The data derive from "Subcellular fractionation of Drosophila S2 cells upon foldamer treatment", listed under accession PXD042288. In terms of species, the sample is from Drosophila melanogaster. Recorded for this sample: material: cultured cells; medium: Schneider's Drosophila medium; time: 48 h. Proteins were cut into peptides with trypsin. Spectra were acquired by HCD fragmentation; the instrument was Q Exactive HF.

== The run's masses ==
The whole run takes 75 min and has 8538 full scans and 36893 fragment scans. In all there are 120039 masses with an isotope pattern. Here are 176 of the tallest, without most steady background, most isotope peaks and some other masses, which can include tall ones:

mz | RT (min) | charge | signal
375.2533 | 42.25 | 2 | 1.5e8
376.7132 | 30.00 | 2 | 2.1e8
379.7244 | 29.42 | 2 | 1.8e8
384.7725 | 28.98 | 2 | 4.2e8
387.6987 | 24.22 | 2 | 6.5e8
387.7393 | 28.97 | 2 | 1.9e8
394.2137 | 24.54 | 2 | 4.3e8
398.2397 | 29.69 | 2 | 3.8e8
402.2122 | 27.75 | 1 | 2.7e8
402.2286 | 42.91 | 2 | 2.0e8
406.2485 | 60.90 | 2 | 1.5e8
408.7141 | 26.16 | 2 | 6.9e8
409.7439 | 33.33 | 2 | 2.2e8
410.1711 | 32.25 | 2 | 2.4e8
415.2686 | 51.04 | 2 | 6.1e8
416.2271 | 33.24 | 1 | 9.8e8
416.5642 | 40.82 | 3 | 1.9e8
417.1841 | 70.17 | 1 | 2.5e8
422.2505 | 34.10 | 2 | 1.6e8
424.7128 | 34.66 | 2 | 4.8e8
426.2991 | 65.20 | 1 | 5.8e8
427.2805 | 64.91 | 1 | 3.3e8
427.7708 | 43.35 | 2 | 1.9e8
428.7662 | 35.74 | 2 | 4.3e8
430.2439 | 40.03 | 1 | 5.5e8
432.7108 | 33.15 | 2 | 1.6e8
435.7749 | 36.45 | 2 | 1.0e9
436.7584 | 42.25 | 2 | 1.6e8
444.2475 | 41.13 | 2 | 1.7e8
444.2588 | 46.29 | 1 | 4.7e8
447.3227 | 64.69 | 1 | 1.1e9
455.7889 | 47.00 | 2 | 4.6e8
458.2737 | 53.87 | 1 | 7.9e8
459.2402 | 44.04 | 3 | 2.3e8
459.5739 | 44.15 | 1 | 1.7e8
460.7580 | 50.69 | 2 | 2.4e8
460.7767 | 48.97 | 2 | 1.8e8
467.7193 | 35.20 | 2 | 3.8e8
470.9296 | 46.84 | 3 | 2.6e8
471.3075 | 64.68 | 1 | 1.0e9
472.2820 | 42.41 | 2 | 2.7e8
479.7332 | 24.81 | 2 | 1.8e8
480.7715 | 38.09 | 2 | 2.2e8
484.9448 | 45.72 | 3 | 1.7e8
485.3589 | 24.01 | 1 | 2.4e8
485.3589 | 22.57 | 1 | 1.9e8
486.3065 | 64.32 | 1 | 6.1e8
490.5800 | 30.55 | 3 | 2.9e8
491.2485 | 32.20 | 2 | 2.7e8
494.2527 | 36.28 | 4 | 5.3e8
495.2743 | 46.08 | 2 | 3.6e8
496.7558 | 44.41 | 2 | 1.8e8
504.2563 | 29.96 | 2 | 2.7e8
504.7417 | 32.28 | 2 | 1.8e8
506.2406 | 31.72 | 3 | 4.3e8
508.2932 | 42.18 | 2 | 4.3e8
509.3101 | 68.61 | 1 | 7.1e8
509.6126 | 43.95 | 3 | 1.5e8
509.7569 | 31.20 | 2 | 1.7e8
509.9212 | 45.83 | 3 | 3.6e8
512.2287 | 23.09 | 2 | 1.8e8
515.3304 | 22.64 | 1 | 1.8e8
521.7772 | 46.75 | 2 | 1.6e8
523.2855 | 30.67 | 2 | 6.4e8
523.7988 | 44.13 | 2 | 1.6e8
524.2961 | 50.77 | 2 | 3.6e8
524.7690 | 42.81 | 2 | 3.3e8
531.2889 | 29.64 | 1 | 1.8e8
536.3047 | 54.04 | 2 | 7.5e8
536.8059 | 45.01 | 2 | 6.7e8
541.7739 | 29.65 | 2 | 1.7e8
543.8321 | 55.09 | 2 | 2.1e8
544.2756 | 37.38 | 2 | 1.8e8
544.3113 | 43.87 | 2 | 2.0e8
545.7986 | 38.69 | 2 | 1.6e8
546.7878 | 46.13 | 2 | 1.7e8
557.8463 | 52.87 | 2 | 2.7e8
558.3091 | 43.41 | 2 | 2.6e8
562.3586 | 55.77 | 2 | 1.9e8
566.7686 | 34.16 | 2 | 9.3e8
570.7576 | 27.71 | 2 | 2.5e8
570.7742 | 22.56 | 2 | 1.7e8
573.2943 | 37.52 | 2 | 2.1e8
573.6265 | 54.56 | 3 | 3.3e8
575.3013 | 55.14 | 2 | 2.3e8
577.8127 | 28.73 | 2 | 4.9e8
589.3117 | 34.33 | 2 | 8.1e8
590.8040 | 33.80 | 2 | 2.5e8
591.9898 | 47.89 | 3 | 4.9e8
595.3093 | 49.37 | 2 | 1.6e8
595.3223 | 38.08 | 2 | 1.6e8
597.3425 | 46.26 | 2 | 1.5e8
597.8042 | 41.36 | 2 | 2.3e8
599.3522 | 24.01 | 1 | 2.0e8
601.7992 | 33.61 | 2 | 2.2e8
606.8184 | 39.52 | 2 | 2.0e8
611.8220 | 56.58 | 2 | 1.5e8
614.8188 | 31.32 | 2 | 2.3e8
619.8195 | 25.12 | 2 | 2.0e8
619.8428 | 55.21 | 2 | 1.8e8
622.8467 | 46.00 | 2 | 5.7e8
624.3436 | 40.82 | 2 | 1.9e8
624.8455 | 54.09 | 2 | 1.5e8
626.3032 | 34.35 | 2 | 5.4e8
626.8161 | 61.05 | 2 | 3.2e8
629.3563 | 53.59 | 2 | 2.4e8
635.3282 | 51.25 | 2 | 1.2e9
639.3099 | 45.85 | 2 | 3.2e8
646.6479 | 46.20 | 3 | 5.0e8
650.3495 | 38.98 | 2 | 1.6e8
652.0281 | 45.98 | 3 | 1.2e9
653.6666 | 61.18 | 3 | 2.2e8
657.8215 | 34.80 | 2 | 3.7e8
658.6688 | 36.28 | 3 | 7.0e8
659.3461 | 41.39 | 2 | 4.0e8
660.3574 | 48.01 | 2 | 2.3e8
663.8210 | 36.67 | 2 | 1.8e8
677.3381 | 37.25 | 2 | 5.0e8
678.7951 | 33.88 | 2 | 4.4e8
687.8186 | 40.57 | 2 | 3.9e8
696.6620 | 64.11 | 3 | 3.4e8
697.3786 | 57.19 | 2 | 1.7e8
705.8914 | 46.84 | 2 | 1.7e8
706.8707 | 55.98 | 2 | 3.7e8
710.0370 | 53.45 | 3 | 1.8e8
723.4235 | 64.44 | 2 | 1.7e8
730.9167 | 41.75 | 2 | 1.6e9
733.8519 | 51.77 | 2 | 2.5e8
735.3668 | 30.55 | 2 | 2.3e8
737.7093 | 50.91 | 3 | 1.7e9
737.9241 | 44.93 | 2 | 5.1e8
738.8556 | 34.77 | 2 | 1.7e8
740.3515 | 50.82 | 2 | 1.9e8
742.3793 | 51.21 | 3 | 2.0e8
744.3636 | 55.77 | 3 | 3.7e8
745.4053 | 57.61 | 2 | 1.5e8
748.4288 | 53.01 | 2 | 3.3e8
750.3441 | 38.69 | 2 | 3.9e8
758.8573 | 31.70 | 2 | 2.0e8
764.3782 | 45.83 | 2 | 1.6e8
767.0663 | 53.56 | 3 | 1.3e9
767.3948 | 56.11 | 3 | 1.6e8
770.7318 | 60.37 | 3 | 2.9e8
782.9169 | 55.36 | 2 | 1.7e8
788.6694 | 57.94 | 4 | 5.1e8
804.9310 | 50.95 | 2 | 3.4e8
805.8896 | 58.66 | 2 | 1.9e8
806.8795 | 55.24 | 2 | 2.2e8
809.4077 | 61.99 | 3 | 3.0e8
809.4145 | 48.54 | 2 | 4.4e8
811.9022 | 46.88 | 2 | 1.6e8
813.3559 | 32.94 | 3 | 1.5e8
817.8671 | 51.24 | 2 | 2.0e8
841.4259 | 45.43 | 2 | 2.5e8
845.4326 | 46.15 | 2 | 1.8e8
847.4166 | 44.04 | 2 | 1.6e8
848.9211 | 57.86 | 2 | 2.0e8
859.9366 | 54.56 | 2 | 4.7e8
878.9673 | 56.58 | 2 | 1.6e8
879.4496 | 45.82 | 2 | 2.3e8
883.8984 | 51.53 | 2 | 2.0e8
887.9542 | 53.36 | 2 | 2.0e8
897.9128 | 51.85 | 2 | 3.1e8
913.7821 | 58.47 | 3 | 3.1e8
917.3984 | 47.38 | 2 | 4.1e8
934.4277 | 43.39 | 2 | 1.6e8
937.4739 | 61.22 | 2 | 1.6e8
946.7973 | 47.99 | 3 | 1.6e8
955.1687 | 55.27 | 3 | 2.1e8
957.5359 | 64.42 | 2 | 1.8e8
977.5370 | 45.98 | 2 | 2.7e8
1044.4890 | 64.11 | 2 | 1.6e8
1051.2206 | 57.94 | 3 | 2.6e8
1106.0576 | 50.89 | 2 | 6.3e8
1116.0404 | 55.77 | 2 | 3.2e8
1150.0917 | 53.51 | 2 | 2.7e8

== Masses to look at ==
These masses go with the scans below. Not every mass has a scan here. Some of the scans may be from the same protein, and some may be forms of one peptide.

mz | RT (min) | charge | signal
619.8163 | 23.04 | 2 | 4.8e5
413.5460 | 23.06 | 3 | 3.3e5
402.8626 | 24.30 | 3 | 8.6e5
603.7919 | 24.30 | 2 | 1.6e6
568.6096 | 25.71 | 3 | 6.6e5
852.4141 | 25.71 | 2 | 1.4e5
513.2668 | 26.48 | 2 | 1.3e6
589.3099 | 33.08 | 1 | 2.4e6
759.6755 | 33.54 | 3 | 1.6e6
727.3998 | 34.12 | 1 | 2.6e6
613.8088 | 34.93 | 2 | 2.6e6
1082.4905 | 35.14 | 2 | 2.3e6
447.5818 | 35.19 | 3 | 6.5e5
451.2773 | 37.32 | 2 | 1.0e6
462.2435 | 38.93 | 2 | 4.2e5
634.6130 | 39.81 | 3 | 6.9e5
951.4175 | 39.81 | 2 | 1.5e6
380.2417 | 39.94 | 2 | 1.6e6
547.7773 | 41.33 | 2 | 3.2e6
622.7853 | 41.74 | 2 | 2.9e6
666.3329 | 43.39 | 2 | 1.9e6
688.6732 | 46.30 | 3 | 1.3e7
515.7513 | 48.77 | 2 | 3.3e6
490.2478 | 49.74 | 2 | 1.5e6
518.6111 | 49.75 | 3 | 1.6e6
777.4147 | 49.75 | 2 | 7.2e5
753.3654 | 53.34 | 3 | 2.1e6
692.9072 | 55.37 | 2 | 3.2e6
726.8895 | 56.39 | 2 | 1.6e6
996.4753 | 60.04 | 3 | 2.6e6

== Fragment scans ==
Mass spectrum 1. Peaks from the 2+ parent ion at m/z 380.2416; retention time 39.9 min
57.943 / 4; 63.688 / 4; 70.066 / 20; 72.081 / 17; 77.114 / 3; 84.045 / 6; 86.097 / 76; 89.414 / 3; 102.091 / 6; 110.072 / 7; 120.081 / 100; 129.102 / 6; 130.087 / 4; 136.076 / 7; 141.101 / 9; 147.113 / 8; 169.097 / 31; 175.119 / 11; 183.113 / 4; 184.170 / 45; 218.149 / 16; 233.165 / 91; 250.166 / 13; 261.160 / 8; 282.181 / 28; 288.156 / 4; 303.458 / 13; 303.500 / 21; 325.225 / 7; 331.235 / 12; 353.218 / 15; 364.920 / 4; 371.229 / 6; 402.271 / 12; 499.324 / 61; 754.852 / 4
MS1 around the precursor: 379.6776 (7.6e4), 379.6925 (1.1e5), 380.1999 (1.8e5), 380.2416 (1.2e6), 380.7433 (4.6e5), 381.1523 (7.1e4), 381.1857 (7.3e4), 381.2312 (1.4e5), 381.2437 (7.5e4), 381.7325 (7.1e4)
Match: FLPALAK
Assignment confidence: 0.99
Protein: LD28549p (Dmel\CG10973, Q95RI2)
Ion assignments: 70.066: immonium P; 86.097: immonium L/I; 120.081: immonium F; 129.102: y1-H2O; 130.087: y1-NH3; 141.101: PA-CO internal; 147.113: y1; 169.097: PA internal; 218.149: y2; 233.165: a2; 250.166: y5^2; 261.160: b2; 282.181: LPA internal; 331.235: y3; 353.218: PALA internal; 402.271: y4; 499.324: y5

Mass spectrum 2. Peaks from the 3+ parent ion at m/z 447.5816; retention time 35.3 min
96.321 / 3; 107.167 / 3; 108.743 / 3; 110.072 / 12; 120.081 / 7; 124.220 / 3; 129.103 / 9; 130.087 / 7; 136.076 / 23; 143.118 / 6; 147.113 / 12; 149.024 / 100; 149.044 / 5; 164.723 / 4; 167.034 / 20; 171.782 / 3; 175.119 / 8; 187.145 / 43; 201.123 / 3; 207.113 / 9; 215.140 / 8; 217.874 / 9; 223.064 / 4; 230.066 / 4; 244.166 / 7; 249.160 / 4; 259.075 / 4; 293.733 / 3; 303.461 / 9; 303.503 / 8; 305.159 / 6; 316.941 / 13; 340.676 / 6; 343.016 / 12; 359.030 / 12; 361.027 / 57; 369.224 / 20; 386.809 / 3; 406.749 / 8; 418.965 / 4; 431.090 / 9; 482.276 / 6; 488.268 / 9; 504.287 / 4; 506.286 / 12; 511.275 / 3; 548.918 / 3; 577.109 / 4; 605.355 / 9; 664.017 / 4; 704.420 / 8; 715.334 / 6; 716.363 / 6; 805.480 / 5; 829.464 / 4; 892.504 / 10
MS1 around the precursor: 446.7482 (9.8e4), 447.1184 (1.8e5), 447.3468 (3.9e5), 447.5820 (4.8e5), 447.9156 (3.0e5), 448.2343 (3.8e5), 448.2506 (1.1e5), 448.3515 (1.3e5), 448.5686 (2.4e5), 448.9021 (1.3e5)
Match: TIYASTVVHPPR
Assignment confidence: 0.99
Protein: Neural/ectodermal development factor IMP-L2 (ImpL2, Q09024)
Ion assignments: 110.072: immonium H; 136.076: immonium Y; 175.119: y1; 187.145: a2; 215.140: b2; 369.224: y3; 482.276: y9^2; 506.286: y4; 605.355: y5; 704.420: y6; 805.480: y7; 892.504: y8

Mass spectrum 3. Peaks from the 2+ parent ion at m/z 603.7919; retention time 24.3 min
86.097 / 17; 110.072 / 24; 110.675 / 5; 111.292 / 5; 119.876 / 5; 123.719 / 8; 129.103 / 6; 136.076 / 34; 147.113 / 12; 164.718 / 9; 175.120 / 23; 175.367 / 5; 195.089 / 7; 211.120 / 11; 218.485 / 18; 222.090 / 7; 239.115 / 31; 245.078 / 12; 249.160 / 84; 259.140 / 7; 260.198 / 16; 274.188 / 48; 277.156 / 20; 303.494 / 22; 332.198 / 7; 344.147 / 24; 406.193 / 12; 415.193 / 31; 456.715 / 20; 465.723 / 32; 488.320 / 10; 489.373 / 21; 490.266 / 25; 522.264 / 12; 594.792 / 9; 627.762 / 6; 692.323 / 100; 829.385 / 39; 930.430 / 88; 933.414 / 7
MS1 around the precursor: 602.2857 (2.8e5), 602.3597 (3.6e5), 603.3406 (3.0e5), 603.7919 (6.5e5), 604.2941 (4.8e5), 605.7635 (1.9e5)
Match: YITHSDSEVR
Assignment confidence: 0.99
Protein: LD28549p (Dmel\CG10973, Q95RI2)
Ion assignments: 86.097: immonium L/I; 110.072: immonium H; 136.076: immonium Y; 175.120: y1; 211.120: TH-CO internal; 239.115: TH internal; 249.160: a2; 259.140: b2-H2O; 274.188: y2; 277.156: b2; 406.193: y7-H2O^2; 415.193: y7^2; 456.715: y8-H2O^2; 465.723: y8^2; 490.266: y4; 522.264: y9^2; 594.792: prec-H2O^2; 692.323: y6; 829.385: y7; 930.430: y8; 933.414: b8

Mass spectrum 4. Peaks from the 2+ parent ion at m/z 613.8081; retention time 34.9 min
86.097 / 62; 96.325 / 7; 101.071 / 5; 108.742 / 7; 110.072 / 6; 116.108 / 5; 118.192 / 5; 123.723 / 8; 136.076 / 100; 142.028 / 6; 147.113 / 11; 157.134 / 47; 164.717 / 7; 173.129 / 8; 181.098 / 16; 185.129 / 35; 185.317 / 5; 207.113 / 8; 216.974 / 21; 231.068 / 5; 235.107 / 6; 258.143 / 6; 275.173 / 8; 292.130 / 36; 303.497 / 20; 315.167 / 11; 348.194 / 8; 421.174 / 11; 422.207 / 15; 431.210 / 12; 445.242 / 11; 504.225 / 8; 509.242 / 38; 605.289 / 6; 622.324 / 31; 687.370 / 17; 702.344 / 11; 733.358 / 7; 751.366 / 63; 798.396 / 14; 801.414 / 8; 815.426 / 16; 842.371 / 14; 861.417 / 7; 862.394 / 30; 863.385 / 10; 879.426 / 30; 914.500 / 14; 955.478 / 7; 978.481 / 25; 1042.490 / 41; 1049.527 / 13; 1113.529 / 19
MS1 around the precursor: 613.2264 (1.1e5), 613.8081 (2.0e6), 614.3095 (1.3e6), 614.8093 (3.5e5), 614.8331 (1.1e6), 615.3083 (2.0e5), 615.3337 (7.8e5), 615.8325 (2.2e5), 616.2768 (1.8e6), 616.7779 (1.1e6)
Match: LAYQELSM(ox)QK
Assignment confidence: 0.99
Protein: ADP-ribosylation factor GTPase activating protein 3, isoform H (ArfGAP3, A8JNX0)
Ion assignments: 86.097: immonium L/I; 101.071: immonium Q; 136.076: immonium Y; 147.113: y1; 157.134: a2; 185.129: b2; 207.113: AY-CO internal; 235.107: AY internal; 258.143: y2-NH3; 275.173: y2; 292.130: YQ internal; 348.194: b3; 421.174: YQE internal; 422.207: y3; 431.210: y7-H2O^2; 445.242: y4-CH4SO; 509.242: y4; 605.289: b5; 622.324: y5; 687.370: y6-CH4SO; 733.358: y6-H2O; 751.366: y6; 815.426: y7-CH4SO; 861.417: y7-H2O; 862.394: y7-NH3; 879.426: y7; 1042.490: y8; 1049.527: y9-CH4SO; 1113.529: y9

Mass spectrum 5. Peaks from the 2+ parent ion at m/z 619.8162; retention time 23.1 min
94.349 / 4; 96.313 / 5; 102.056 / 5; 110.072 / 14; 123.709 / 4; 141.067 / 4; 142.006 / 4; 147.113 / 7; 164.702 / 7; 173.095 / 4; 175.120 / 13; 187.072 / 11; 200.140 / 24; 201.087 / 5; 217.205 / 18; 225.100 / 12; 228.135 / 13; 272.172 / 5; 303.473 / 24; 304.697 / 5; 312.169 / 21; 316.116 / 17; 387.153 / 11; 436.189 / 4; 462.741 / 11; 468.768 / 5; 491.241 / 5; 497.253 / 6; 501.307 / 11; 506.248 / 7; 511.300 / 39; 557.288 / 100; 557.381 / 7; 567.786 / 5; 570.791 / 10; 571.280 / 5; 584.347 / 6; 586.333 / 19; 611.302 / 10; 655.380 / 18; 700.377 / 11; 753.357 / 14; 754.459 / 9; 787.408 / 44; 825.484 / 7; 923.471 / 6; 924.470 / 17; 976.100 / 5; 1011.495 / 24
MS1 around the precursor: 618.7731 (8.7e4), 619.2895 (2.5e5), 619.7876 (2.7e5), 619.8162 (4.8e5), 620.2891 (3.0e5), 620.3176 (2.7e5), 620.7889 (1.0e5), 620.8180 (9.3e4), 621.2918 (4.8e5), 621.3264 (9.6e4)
Match: NLSHSNPNTVR
Assignment confidence: 0.99
Protein: LD28549p (Dmel\CG10973, Q95RI2)
Ion assignments: 110.072: immonium H; 175.120: y1; 200.140: a2; 228.135: b2; 462.741: y8^2; 497.253: y9-H2O^2; 586.333: y5; 611.302: prec-NH3^2; 700.377: y6; 787.408: y7; 924.470: y8; 1011.495: y9

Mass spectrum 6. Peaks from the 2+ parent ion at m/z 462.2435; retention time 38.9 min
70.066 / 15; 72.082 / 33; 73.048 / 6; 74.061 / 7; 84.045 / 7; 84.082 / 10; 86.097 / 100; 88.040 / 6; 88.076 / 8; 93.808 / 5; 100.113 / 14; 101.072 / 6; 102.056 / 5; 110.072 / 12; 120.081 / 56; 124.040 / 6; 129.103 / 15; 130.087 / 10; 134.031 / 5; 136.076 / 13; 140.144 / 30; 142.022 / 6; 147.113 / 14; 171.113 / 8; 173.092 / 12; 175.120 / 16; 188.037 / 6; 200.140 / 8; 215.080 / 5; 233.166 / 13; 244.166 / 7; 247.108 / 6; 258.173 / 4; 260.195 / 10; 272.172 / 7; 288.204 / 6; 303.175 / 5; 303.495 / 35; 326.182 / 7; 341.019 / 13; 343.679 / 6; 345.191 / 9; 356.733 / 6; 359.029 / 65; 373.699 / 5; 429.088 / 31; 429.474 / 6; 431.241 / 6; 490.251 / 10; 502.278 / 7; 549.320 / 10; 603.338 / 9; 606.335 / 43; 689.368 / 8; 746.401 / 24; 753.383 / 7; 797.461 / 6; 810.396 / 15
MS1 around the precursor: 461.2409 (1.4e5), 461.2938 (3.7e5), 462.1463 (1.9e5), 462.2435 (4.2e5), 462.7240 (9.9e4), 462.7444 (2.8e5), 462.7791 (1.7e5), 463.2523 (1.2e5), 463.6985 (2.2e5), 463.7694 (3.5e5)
Match: LGM(ox)GFNLR
Assignment confidence: 0.99
Protein: ADP-ribosylation factor GTPase activating protein 3, isoform H (ArfGAP3, A8JNX0)
Ion assignments: 86.097: immonium L/I; 120.081: immonium F; 171.113: b2; 175.120: y1; 288.204: y2; 549.320: y4; 606.335: y5; 746.401: y7-CH4SO; 810.396: y7

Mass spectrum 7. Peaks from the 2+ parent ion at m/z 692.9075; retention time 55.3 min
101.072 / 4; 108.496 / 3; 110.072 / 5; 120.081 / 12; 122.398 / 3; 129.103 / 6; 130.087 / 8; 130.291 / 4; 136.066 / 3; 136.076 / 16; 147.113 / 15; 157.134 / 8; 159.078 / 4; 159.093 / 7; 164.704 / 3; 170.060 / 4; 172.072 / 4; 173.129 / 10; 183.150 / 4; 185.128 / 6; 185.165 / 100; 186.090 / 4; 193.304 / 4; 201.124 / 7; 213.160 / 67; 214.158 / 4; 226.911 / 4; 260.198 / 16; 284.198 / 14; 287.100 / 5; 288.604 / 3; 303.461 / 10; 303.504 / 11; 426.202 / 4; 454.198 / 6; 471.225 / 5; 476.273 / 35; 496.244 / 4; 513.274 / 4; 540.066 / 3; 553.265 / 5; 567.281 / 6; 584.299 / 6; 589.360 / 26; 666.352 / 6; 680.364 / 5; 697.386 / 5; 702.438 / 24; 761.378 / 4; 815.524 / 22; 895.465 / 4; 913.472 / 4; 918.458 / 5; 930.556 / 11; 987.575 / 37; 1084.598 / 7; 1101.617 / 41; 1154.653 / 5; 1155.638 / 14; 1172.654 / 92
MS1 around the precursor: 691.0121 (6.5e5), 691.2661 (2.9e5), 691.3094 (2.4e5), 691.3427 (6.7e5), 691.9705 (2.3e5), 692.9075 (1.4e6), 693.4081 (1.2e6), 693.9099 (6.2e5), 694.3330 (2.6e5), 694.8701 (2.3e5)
Match: VLANGDLLISEIK
Assignment confidence: 0.99
Protein: Neural/ectodermal development factor IMP-L2 (ImpL2, Q09024)
Ion assignments: 129.103: y1-H2O; 130.087: y1-NH3; 147.113: y1; 157.134: LA-CO internal; 172.072: NG internal; 173.129: IS-CO internal; 185.128: LA internal; 185.165: a2; 186.090: AN internal; 201.124: IS internal; 213.160: b2; 260.198: y2; 284.198: b3; 287.100: NGD internal; 476.273: y4; 553.265: b6-NH3; 589.360: y5; 666.352: b7-NH3; 702.438: y6; 815.524: y7; 930.556: y8; 987.575: y9; 1084.598: y10-NH3; 1101.617: y10; 1154.653: y11-H2O; 1155.638: y11-NH3; 1172.654: y11

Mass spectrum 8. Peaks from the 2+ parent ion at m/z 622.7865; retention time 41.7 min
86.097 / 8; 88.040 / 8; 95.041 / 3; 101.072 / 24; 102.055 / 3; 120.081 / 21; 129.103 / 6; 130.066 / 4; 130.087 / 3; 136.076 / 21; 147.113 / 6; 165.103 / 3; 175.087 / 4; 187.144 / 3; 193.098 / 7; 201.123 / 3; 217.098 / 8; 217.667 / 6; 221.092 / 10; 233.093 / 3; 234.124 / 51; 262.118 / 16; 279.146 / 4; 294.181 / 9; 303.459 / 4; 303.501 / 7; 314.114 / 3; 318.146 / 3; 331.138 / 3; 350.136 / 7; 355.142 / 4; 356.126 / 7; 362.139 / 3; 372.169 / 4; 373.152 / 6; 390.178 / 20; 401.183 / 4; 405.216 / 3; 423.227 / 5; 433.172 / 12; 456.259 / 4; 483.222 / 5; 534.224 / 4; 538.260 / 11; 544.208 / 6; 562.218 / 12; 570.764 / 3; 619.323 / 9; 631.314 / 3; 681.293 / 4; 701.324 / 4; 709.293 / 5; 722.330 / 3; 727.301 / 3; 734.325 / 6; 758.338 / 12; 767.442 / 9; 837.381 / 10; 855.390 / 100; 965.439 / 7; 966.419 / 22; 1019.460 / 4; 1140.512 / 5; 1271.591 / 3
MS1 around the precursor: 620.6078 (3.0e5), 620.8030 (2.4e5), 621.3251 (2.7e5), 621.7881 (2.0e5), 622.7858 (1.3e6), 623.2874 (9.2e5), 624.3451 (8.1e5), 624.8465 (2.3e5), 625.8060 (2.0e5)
Match: NFQPGYDEFK
Assignment confidence: 0.90
Protein: LD28549p (Dmel\CG10973, Q95RI2)
Ion assignments: 88.040: immonium D; 101.072: immonium Q; 102.055: immonium E; 120.081: immonium F; 129.103: y1-H2O; 130.087: y1-NH3; 136.076: immonium Y; 147.113: y1; 193.098: GY-CO internal; 221.092: GY internal; 234.124: a2; 262.118: b2; 294.181: y2; 318.146: PGY internal; 372.169: b3-H2O; 373.152: b3-NH3; 390.178: b3; 405.216: y3-H2O; 423.227: y3; 433.172: PGYD internal; 483.222: y8-H2O^2; 538.260: y4; 562.218: PGYDE internal; 701.324: y5; 758.338: y6; 837.381: y7-H2O; 855.390: y7; 965.439: y8-H2O; 966.419: y8-NH3

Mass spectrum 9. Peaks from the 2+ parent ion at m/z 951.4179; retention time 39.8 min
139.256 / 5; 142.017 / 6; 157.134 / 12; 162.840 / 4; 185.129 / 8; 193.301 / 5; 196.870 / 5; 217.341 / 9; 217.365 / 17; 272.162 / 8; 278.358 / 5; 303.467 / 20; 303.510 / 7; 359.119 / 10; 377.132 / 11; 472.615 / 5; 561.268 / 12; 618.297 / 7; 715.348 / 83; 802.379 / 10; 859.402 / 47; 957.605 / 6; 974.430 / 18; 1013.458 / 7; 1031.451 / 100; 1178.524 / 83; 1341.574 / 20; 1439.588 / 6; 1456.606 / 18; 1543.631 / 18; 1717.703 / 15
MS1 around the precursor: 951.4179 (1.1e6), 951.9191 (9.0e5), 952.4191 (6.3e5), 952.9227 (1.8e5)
Match: AISSSDYFGDGSPGGTGGNR
Assignment confidence: 0.99
Protein: ADP-ribosylation factor GTPase activating protein 3, isoform H (ArfGAP3, A8JNX0)
Ion assignments: 157.134: a2; 185.129: b2; 272.162: b3; 377.132: SSSD internal; 561.268: y6; 618.297: y7; 715.348: y8; 802.379: y9; 859.402: y10; 974.430: y11; 1031.451: y12; 1178.524: y13; 1439.588: y15-NH3; 1456.606: y15; 1543.631: y16; 1717.703: y18

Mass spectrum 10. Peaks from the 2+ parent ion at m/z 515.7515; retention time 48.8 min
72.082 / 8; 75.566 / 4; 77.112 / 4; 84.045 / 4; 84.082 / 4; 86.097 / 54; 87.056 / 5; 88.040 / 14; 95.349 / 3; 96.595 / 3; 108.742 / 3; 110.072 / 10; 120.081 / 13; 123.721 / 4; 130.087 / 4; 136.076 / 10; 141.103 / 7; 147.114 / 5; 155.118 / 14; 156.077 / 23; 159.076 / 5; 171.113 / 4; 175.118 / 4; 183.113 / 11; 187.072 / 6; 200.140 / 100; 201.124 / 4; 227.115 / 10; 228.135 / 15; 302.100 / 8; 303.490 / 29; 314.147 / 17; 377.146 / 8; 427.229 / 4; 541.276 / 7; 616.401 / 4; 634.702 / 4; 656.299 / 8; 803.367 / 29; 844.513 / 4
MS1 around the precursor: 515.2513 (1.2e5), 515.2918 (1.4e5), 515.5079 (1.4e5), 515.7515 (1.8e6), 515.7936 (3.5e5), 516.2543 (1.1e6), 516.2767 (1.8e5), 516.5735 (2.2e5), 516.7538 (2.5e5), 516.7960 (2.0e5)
Match: NIFDNLSAH
Assignment confidence: 0.99
Protein: LD28549p (Dmel\CG10973, Q95RI2)
Ion assignments: 86.097: immonium L/I; 87.056: a1; 88.040: immonium D; 110.072: immonium H; 120.081: immonium F; 156.077: y1; 159.076: SA internal; 183.113: LS-H2O internal; 200.140: a2; 201.124: LS internal; 227.115: y2; 228.135: b2; 314.147: y3; 377.146: FDN internal; 427.229: y4; 541.276: y5; 656.299: y6; 803.367: y7

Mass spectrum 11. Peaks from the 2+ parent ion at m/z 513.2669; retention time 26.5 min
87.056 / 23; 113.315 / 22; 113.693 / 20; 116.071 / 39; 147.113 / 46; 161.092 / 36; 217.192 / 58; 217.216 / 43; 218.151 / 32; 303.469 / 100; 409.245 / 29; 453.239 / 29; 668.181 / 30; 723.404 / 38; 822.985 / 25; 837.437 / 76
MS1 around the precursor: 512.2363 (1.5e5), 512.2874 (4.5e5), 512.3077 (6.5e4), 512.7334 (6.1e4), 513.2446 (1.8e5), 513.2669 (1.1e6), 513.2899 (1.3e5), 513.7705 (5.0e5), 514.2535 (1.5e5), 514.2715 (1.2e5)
Match: STNTNVYVK
Assignment confidence: 0.90
Protein: LD28549p (Dmel\CG10973, Q95RI2)
Ion assignments: 87.056: immonium N; 147.113: y1; 161.092: a2; 409.245: y3; 723.404: y6; 837.437: y7

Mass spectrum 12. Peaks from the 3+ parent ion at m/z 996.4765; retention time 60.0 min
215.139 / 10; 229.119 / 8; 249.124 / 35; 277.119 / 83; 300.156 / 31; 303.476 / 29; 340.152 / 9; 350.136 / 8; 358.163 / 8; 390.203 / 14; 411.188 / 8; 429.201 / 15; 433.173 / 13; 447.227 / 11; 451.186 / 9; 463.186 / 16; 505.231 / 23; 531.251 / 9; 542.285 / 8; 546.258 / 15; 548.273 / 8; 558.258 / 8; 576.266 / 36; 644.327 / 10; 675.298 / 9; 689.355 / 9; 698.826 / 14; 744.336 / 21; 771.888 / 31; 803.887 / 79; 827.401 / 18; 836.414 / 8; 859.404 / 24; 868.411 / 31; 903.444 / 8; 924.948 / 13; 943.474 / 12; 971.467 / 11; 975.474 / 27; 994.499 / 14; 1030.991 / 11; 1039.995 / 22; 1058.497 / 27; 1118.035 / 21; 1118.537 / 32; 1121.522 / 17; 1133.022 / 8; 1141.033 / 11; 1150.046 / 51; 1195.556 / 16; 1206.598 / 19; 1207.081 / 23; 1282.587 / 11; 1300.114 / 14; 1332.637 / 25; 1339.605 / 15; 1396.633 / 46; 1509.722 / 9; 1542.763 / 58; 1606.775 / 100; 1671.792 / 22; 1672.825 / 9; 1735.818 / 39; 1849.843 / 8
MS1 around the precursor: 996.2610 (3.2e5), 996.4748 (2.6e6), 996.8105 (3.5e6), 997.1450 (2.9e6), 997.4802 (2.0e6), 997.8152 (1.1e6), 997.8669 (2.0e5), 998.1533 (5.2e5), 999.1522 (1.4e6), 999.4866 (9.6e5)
Match: FELDALGYETIEPIGGSHSNITSM(ox)FSR
Assignment confidence: 0.99
Protein: ADP-ribosylation factor GTPase activating protein 3, isoform H (ArfGAP3, A8JNX0)
Ion assignments: 215.139: TI internal; 229.119: LD internal; 249.124: a2; 277.119: b2; 300.156: LDA internal; 340.152: ELD-H2O internal; 350.136: GYE internal; 358.163: ELD internal; 390.203: b3; 429.201: ELDA internal; 451.186: GYET internal; 505.231: b4; 548.273: a5; 558.258: b5-H2O; 576.266: b5; 689.355: b6; 698.826: y13^2; 744.336: y6; 771.888: y15-CH4SO^2; 803.887: y15^2; 836.414: y16-CH4SO^2; 859.404: y16-H2O^2; 868.411: y16^2; 924.948: y17^2; 943.474: y18-CH4SO^2; 971.467: y8; 975.474: y18^2; 994.499: y9-CH4SO; 1030.991: y19-H2O^2; 1039.995: y19^2; 1058.497: y9; 1118.035: y21-CH4SO^2; 1118.537: y21-CH4SO^2 13C; 1121.522: y20^2; 1141.033: y21-H2O^2; 1150.046: y21^2; 1195.556: y10; 1206.598: y22^2; 1282.587: y11; 1332.637: y13-CH4SO; 1339.605: y12; 1396.633: y13; 1509.722: y14; 1542.763: y15-CH4SO; 1606.775: y15; 1735.818: y16

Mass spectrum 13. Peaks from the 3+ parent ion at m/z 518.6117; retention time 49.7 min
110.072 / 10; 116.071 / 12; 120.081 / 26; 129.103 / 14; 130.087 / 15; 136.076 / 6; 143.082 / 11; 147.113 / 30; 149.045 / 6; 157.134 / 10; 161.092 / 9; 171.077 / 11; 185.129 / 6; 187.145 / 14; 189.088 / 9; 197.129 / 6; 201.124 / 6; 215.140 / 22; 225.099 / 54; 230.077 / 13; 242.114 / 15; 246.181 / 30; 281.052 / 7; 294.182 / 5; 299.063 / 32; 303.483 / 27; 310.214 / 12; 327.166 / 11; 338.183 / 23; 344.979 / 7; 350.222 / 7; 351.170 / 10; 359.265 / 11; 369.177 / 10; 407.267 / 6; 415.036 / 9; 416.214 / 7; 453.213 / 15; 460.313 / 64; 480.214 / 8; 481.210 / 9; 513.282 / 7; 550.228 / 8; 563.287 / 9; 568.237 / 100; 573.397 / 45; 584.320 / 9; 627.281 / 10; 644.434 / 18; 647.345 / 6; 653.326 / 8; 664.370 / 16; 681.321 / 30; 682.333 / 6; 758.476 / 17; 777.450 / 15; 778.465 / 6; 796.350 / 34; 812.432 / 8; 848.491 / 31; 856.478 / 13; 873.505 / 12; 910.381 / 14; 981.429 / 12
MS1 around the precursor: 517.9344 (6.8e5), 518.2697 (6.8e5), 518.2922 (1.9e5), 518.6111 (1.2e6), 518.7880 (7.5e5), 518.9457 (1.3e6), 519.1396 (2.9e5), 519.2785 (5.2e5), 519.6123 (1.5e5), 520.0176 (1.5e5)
Match: SHIDDIDNAITLVK
Assignment confidence: 0.99
Protein: LD28549p (Dmel\CG10973, Q95RI2)
Ion assignments: 110.072: immonium H; 129.103: y1-H2O; 130.087: y1-NH3; 147.113: y1; 157.134: AI-CO internal; 185.129: AI internal; 187.145: IT-CO internal; 197.129: IT-H2O internal; 215.140: IT internal; 225.099: b2; 230.077: DN internal; 246.181: y2; 338.183: b3; 359.265: y3; 453.213: b4; 460.313: y4; 550.228: b5-H2O; 568.237: b5; 573.397: y5; 644.434: y6; 653.326: a6; 681.321: b6; 758.476: y7; 796.350: b7; 856.478: y8-NH3; 873.505: y8; 981.429: b9

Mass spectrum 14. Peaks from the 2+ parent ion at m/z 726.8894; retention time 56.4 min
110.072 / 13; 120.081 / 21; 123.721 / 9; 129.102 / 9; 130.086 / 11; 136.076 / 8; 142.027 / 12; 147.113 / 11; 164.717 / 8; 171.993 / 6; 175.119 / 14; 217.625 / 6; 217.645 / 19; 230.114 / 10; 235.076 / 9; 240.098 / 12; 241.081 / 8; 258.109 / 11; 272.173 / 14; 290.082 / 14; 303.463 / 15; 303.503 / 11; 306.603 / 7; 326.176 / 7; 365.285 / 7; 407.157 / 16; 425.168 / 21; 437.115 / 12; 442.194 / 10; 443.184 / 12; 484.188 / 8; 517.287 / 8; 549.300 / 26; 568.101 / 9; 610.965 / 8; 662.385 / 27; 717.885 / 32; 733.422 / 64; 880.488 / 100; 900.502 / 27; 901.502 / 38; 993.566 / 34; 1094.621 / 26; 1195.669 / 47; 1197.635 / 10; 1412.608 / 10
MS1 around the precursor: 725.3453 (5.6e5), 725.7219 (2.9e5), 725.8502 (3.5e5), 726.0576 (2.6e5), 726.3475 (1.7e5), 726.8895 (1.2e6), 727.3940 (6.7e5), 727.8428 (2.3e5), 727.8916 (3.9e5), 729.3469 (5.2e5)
Match: QETTLFALSSLSR
Assignment confidence: 0.99
Protein: LD28549p (Dmel\CG10973, Q95RI2)
Ion assignments: 120.081: immonium F; 175.119: y1; 230.114: a2; 240.098: b2-H2O; 241.081: b2-NH3; 258.109: b2; 442.194: b4-H2O; 549.300: y5; 662.385: y6; 717.885: prec-H2O^2; 733.422: y7; 880.488: y8; 993.566: y9; 1094.621: y10; 1195.669: y11

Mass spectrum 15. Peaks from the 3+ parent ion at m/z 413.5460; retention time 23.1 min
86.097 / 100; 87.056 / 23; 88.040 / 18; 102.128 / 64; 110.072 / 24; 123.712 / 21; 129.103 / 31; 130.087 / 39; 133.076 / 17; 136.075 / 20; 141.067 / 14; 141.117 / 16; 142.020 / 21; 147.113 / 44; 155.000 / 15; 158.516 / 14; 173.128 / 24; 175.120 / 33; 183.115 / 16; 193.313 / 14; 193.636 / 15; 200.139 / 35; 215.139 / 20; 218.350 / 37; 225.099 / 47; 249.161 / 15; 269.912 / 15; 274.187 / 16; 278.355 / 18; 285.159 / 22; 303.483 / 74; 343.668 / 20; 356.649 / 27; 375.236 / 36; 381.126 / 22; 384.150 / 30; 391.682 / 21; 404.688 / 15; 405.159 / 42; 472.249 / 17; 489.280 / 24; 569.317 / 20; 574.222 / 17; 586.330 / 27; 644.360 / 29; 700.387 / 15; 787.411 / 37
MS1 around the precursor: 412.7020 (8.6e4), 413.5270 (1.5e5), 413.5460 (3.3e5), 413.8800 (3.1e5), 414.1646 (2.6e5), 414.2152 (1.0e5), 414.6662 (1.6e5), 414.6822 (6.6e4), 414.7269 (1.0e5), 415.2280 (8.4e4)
Same neutral mass as scan 5, in a different charge state and at about the same time. Shared peaks include scan 5's y1, y5, y6 and y7.
Match: NLSHSNPNTVR
Assignment confidence: 0.99
Protein: LD28549p (Dmel\CG10973, Q95RI2)
Ion assignments: 86.097: immonium L/I; 87.056: a1; 110.072: immonium H; 175.120: y1; 200.139: a2; 274.187: y2; 285.159: y5-NH3^2; 375.236: y3; 472.249: y4-NH3; 489.280: y4; 586.330: y5; 700.387: y6; 787.411: y7

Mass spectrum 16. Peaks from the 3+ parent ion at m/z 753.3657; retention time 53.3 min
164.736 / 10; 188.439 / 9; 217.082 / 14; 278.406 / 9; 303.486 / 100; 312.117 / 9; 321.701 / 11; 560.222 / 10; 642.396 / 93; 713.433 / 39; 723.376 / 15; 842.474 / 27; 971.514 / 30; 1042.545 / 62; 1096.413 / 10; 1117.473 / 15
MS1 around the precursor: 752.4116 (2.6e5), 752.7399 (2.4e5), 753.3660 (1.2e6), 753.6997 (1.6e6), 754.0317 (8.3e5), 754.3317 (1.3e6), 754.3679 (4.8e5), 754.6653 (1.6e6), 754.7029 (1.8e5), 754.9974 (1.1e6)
Match: SELDDLDSNQVAEEAPSAIVR
Assignment confidence: 0.90
Protein: Neural/ectodermal development factor IMP-L2 (ImpL2, Q09024)
Ion assignments: 217.082: b2; 321.701: y6^2; 560.222: b5; 642.396: y6; 713.433: y7; 842.474: y8; 971.514: y9; 1042.545: y10; 1117.473: b10

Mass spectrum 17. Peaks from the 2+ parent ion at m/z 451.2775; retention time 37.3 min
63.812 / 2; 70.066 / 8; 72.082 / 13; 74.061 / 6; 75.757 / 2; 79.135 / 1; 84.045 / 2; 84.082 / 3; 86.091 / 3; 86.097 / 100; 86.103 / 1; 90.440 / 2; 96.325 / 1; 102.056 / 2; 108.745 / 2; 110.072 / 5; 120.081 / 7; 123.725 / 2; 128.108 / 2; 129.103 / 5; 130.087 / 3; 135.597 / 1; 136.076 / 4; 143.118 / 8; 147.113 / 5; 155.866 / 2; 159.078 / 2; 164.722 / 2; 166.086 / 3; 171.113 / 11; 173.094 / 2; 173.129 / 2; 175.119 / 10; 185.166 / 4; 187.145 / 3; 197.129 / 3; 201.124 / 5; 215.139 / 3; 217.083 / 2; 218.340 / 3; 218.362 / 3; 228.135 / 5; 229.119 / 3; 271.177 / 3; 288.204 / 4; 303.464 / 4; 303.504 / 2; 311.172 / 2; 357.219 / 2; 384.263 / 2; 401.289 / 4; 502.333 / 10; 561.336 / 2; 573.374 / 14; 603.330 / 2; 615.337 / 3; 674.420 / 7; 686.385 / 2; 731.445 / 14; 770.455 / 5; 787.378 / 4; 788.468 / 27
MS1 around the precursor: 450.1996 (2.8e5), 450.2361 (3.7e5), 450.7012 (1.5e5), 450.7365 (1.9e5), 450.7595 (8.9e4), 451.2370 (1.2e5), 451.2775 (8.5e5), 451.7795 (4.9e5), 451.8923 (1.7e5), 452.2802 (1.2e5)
Match: LGGTATLLR
Assignment confidence: 0.99
Protein: LD28549p (Dmel\CG10973, Q95RI2)
Ion assignments: 74.061: immonium T; 86.097: immonium L/I; 143.118: a2; 159.078: GT internal; 171.113: b2; 173.094: TA internal; 175.119: y1; 187.145: TL-CO internal; 197.129: TL-H2O internal; 215.139: TL internal; 228.135: b3; 271.177: y2-NH3; 288.204: y2; 311.172: b4-H2O; 357.219: y7-H2O^2; 384.263: y3-NH3; 401.289: y3; 502.333: y4; 573.374: y5; 674.420: y6; 731.445: y7; 770.455: y8-H2O; 788.468: y8

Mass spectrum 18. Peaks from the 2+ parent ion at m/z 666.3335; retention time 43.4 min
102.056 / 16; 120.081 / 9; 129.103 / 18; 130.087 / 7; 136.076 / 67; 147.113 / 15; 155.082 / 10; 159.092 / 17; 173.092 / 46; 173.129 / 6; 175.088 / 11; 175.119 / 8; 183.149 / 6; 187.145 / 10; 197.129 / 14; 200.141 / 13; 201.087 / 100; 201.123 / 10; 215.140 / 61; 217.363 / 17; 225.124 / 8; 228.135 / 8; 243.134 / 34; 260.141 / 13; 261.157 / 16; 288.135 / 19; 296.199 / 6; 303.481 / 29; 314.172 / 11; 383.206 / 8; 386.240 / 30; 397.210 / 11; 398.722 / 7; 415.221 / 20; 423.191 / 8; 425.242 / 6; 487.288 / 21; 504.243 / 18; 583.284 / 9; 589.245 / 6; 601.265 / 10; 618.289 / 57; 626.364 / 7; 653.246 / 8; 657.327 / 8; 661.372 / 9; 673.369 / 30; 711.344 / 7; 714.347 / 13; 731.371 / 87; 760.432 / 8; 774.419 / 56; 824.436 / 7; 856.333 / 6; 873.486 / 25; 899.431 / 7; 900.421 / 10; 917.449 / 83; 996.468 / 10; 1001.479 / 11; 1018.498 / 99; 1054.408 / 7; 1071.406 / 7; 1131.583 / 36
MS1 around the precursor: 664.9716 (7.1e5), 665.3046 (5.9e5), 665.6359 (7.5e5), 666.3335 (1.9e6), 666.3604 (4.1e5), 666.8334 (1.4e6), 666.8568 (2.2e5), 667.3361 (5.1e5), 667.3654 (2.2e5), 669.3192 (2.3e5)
Match: AEITWLNNENK
Assignment confidence: 0.99
Protein: Neural/ectodermal development factor IMP-L2 (ImpL2, Q09024)
Ion assignments: 102.056: immonium E; 129.103: y1-H2O; 130.087: y1-NH3; 147.113: y1; 159.092: immonium W; 173.092: a2; 187.145: IT-CO internal; 197.129: IT-H2O internal; 200.141: LN-CO internal; 201.087: b2; 215.140: IT internal; 225.124: EI-H2O internal; 228.135: LN internal; 243.134: EI internal; 260.141: TW-CO internal; 261.157: y2; 288.135: TW internal; 314.172: b3; 397.210: b4-H2O; 415.221: b4; 504.243: y4; 583.284: b5-H2O; 601.265: y5-NH3; 618.289: y5; 657.327: prec-H2O^2; 714.347: y6-NH3; 731.371: y6; 899.431: y7-H2O; 900.421: y7-NH3; 917.449: y7; 1001.479: y8-NH3; 1018.498: y8; 1131.583: y9

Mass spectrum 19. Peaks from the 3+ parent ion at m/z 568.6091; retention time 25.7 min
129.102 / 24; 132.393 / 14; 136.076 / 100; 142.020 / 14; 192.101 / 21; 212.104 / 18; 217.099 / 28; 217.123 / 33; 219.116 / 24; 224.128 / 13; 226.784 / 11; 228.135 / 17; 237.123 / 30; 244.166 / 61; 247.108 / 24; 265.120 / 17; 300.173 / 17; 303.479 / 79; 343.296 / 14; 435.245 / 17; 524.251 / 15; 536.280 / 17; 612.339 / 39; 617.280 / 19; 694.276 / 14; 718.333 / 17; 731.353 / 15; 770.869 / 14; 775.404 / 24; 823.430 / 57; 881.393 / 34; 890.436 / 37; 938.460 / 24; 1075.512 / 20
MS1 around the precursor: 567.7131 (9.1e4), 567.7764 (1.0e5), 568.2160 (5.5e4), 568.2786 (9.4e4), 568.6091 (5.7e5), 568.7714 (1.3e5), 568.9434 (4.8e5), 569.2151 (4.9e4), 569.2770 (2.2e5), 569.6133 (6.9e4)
Match: YTVQHHDPNPEAAPK
Assignment confidence: 0.99
Protein: LD28549p (Dmel\CG10973, Q95RI2)
Ion assignments: 129.102: y1-H2O; 136.076: immonium Y; 212.104: PN internal; 228.135: VQ internal; 237.123: a2; 244.166: y2; 247.108: b2-H2O; 265.120: b2; 612.339: y6; 770.869: y14^2; 823.430: y8; 881.393: b7; 938.460: y9; 1075.512: y10

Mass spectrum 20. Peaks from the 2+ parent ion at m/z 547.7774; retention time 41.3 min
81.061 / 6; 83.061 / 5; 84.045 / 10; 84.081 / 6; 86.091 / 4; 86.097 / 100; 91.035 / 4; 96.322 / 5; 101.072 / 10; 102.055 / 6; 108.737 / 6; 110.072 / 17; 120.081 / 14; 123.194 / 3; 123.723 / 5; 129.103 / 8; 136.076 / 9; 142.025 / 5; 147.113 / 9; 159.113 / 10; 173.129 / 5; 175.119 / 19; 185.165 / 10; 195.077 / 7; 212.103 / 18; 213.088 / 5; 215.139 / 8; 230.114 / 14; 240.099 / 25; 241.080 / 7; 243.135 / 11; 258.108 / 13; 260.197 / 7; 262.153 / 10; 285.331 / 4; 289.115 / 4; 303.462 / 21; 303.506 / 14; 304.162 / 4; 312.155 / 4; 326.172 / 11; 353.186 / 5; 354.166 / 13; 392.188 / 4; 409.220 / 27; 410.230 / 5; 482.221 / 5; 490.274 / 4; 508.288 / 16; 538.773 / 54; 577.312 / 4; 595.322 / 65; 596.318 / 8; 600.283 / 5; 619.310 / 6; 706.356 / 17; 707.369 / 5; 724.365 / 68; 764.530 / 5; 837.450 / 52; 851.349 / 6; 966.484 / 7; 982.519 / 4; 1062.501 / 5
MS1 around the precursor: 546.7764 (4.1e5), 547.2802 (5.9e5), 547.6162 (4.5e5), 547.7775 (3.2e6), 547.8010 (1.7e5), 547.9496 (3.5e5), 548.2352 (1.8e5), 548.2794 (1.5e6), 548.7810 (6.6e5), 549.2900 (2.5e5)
Match: QEIESVFSR
Assignment confidence: 0.99
Protein: ADP-ribosylation factor GTPase activating protein 3, isoform H (ArfGAP3, A8JNX0)
Ion assignments: 84.045: immonium E-H2O; 86.097: immonium L/I; 101.072: a1; 102.055: immonium E; 120.081: immonium F; 175.119: y1; 215.139: EI-CO internal; 230.114: a2; 240.099: b2-H2O; 241.080: b2-NH3; 243.135: EI internal; 258.108: b2; 262.153: y2; 353.186: b3-H2O; 354.166: b3-NH3; 392.188: y3-NH3; 409.220: y3; 410.230: y7-H2O^2; 482.221: b4-H2O; 490.274: y4-H2O; 508.288: y4; 538.773: prec-H2O^2; 577.312: y5-H2O; 595.322: y5; 706.356: y6-H2O; 724.365: y6; 837.450: y7; 966.484: y8

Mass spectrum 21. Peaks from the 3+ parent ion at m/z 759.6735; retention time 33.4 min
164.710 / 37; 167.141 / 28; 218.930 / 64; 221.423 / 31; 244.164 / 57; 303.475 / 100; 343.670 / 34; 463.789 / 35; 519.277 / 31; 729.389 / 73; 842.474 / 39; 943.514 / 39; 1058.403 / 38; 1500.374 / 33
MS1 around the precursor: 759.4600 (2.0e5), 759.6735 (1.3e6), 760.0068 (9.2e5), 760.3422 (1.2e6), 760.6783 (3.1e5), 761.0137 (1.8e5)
Match: GSDM(ox)AHSALGDM(ox)ETIQQSAAPK
Assignment confidence: 0.60
Protein: ADP-ribosylation factor GTPase activating protein 3, isoform H (ArfGAP3, A8JNX0), if the peptide is right
Ion assignments: 244.164: y2; 729.389: y7; 842.474: y8; 943.514: y9; 1058.403: b11

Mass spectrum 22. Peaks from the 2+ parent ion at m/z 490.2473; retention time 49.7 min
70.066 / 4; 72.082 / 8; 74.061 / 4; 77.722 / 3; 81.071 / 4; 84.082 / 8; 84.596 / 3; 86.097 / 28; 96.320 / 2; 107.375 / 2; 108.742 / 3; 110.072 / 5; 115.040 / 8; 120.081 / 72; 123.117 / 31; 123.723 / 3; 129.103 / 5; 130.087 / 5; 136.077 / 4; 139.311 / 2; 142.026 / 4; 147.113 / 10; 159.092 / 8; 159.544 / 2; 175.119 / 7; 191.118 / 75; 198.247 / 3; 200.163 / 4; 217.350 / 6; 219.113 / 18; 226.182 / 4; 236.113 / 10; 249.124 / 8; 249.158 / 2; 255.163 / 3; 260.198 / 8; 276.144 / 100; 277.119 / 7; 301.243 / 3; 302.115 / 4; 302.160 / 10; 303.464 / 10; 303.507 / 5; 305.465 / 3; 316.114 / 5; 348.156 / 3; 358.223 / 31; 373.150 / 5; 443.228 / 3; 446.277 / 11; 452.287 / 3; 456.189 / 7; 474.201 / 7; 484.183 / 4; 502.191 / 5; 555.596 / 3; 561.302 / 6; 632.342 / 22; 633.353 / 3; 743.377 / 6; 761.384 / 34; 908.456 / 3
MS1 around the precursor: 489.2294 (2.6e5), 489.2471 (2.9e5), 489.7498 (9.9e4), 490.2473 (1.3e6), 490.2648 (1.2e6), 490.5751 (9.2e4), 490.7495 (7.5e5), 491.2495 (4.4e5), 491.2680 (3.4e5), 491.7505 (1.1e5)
Match: AFEADWLK
Assignment confidence: 0.99
Protein: Neural/ectodermal development factor IMP-L2 (ImpL2, Q09024)
Ion assignments: 84.082: immonium K-NH3; 86.097: immonium L/I; 120.081: immonium F; 129.103: y1-H2O; 130.087: y1-NH3; 147.113: y1; 159.092: immonium W; 191.118: a2; 219.113: b2; 249.124: FE-CO internal; 260.198: y2; 277.119: FE internal; 302.115: DW internal; 316.114: EAD internal; 348.156: b3; 373.150: ADW internal; 446.277: y3; 502.191: EADW internal; 561.302: y4; 632.342: y5; 743.377: y6-H2O; 761.384: y6; 908.456: y7

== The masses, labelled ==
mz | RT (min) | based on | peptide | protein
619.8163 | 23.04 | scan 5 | NLSHSNPNTVR | LD28549p (Q95RI2)
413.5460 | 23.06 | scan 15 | NLSHSNPNTVR | LD28549p (Q95RI2)
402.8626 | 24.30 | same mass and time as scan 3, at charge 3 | YITHSDSEVR | LD28549p (Q95RI2)
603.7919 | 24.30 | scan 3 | YITHSDSEVR | LD28549p (Q95RI2)
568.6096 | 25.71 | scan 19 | YTVQHHDPNPEAAPK | LD28549p (Q95RI2)
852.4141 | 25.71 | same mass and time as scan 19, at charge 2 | YTVQHHDPNPEAAPK | LD28549p (Q95RI2)
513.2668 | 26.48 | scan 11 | STNTNVYVK | LD28549p (Q95RI2)
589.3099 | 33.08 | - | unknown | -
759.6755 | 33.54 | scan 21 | GSDM(ox)AHSALGDM(ox)ETIQQSAAPK (uncertain) | ArfGAP3, if the peptide is right
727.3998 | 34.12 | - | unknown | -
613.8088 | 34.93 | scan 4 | LAYQELSM(ox)QK | ArfGAP3
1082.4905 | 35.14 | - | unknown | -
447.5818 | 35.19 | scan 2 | TIYASTVVHPPR | ImpL2
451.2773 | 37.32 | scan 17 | LGGTATLLR | LD28549p (Q95RI2)
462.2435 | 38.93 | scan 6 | LGM(ox)GFNLR | ArfGAP3
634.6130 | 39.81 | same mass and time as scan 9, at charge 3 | AISSSDYFGDGSPGGTGGNR | ArfGAP3
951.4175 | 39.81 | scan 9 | AISSSDYFGDGSPGGTGGNR | ArfGAP3
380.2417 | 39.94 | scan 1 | FLPALAK | LD28549p (Q95RI2)
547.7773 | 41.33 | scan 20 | QEIESVFSR | ArfGAP3
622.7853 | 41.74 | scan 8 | NFQPGYDEFK | LD28549p (Q95RI2)
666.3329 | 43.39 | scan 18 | AEITWLNNENK | ImpL2
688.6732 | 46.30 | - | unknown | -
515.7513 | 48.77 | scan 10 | NIFDNLSAH | LD28549p (Q95RI2)
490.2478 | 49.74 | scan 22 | AFEADWLK | ImpL2
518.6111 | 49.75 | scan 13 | SHIDDIDNAITLVK | LD28549p (Q95RI2)
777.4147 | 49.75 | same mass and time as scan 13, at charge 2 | SHIDDIDNAITLVK | LD28549p (Q95RI2)
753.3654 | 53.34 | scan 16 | SELDDLDSNQVAEEAPSAIVR | ImpL2
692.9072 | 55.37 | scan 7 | VLANGDLLISEIK | ImpL2
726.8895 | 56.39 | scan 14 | QETTLFALSSLSR | LD28549p (Q95RI2)
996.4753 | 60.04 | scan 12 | FELDALGYETIEPIGGSHSNITSM(ox)FSR | ArfGAP3

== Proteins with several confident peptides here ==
- Scans 1, 3, 5, 8, 10, 11, 13, 14, 15, 17 and 19: 10 peptides of LD28549p (Dmel\CG10973, Q95RI2). These scans cover residues 19-33, 86-118, 144-161, 173-182, 196-204, 246-258 and 298-306 of its 306 residues.
- Scans 2, 7, 16, 18 and 22: 5 peptides of Neural/ectodermal development factor IMP-L2 (ImpL2, Q09024). These scans cover residues 52-59, 100-120, 147-158, 203-213 and 223-235 of its 267 residues.
- Scans 4, 6, 9, 12 and 20: 5 peptides of ADP-ribosylation factor GTPase activating protein 3, isoform H (ArfGAP3, A8JNX0). These scans cover residues 11-19, 282-291, 312-319, 388-414 and 486-505 of its 553 residues. Scan 21 may belong here too.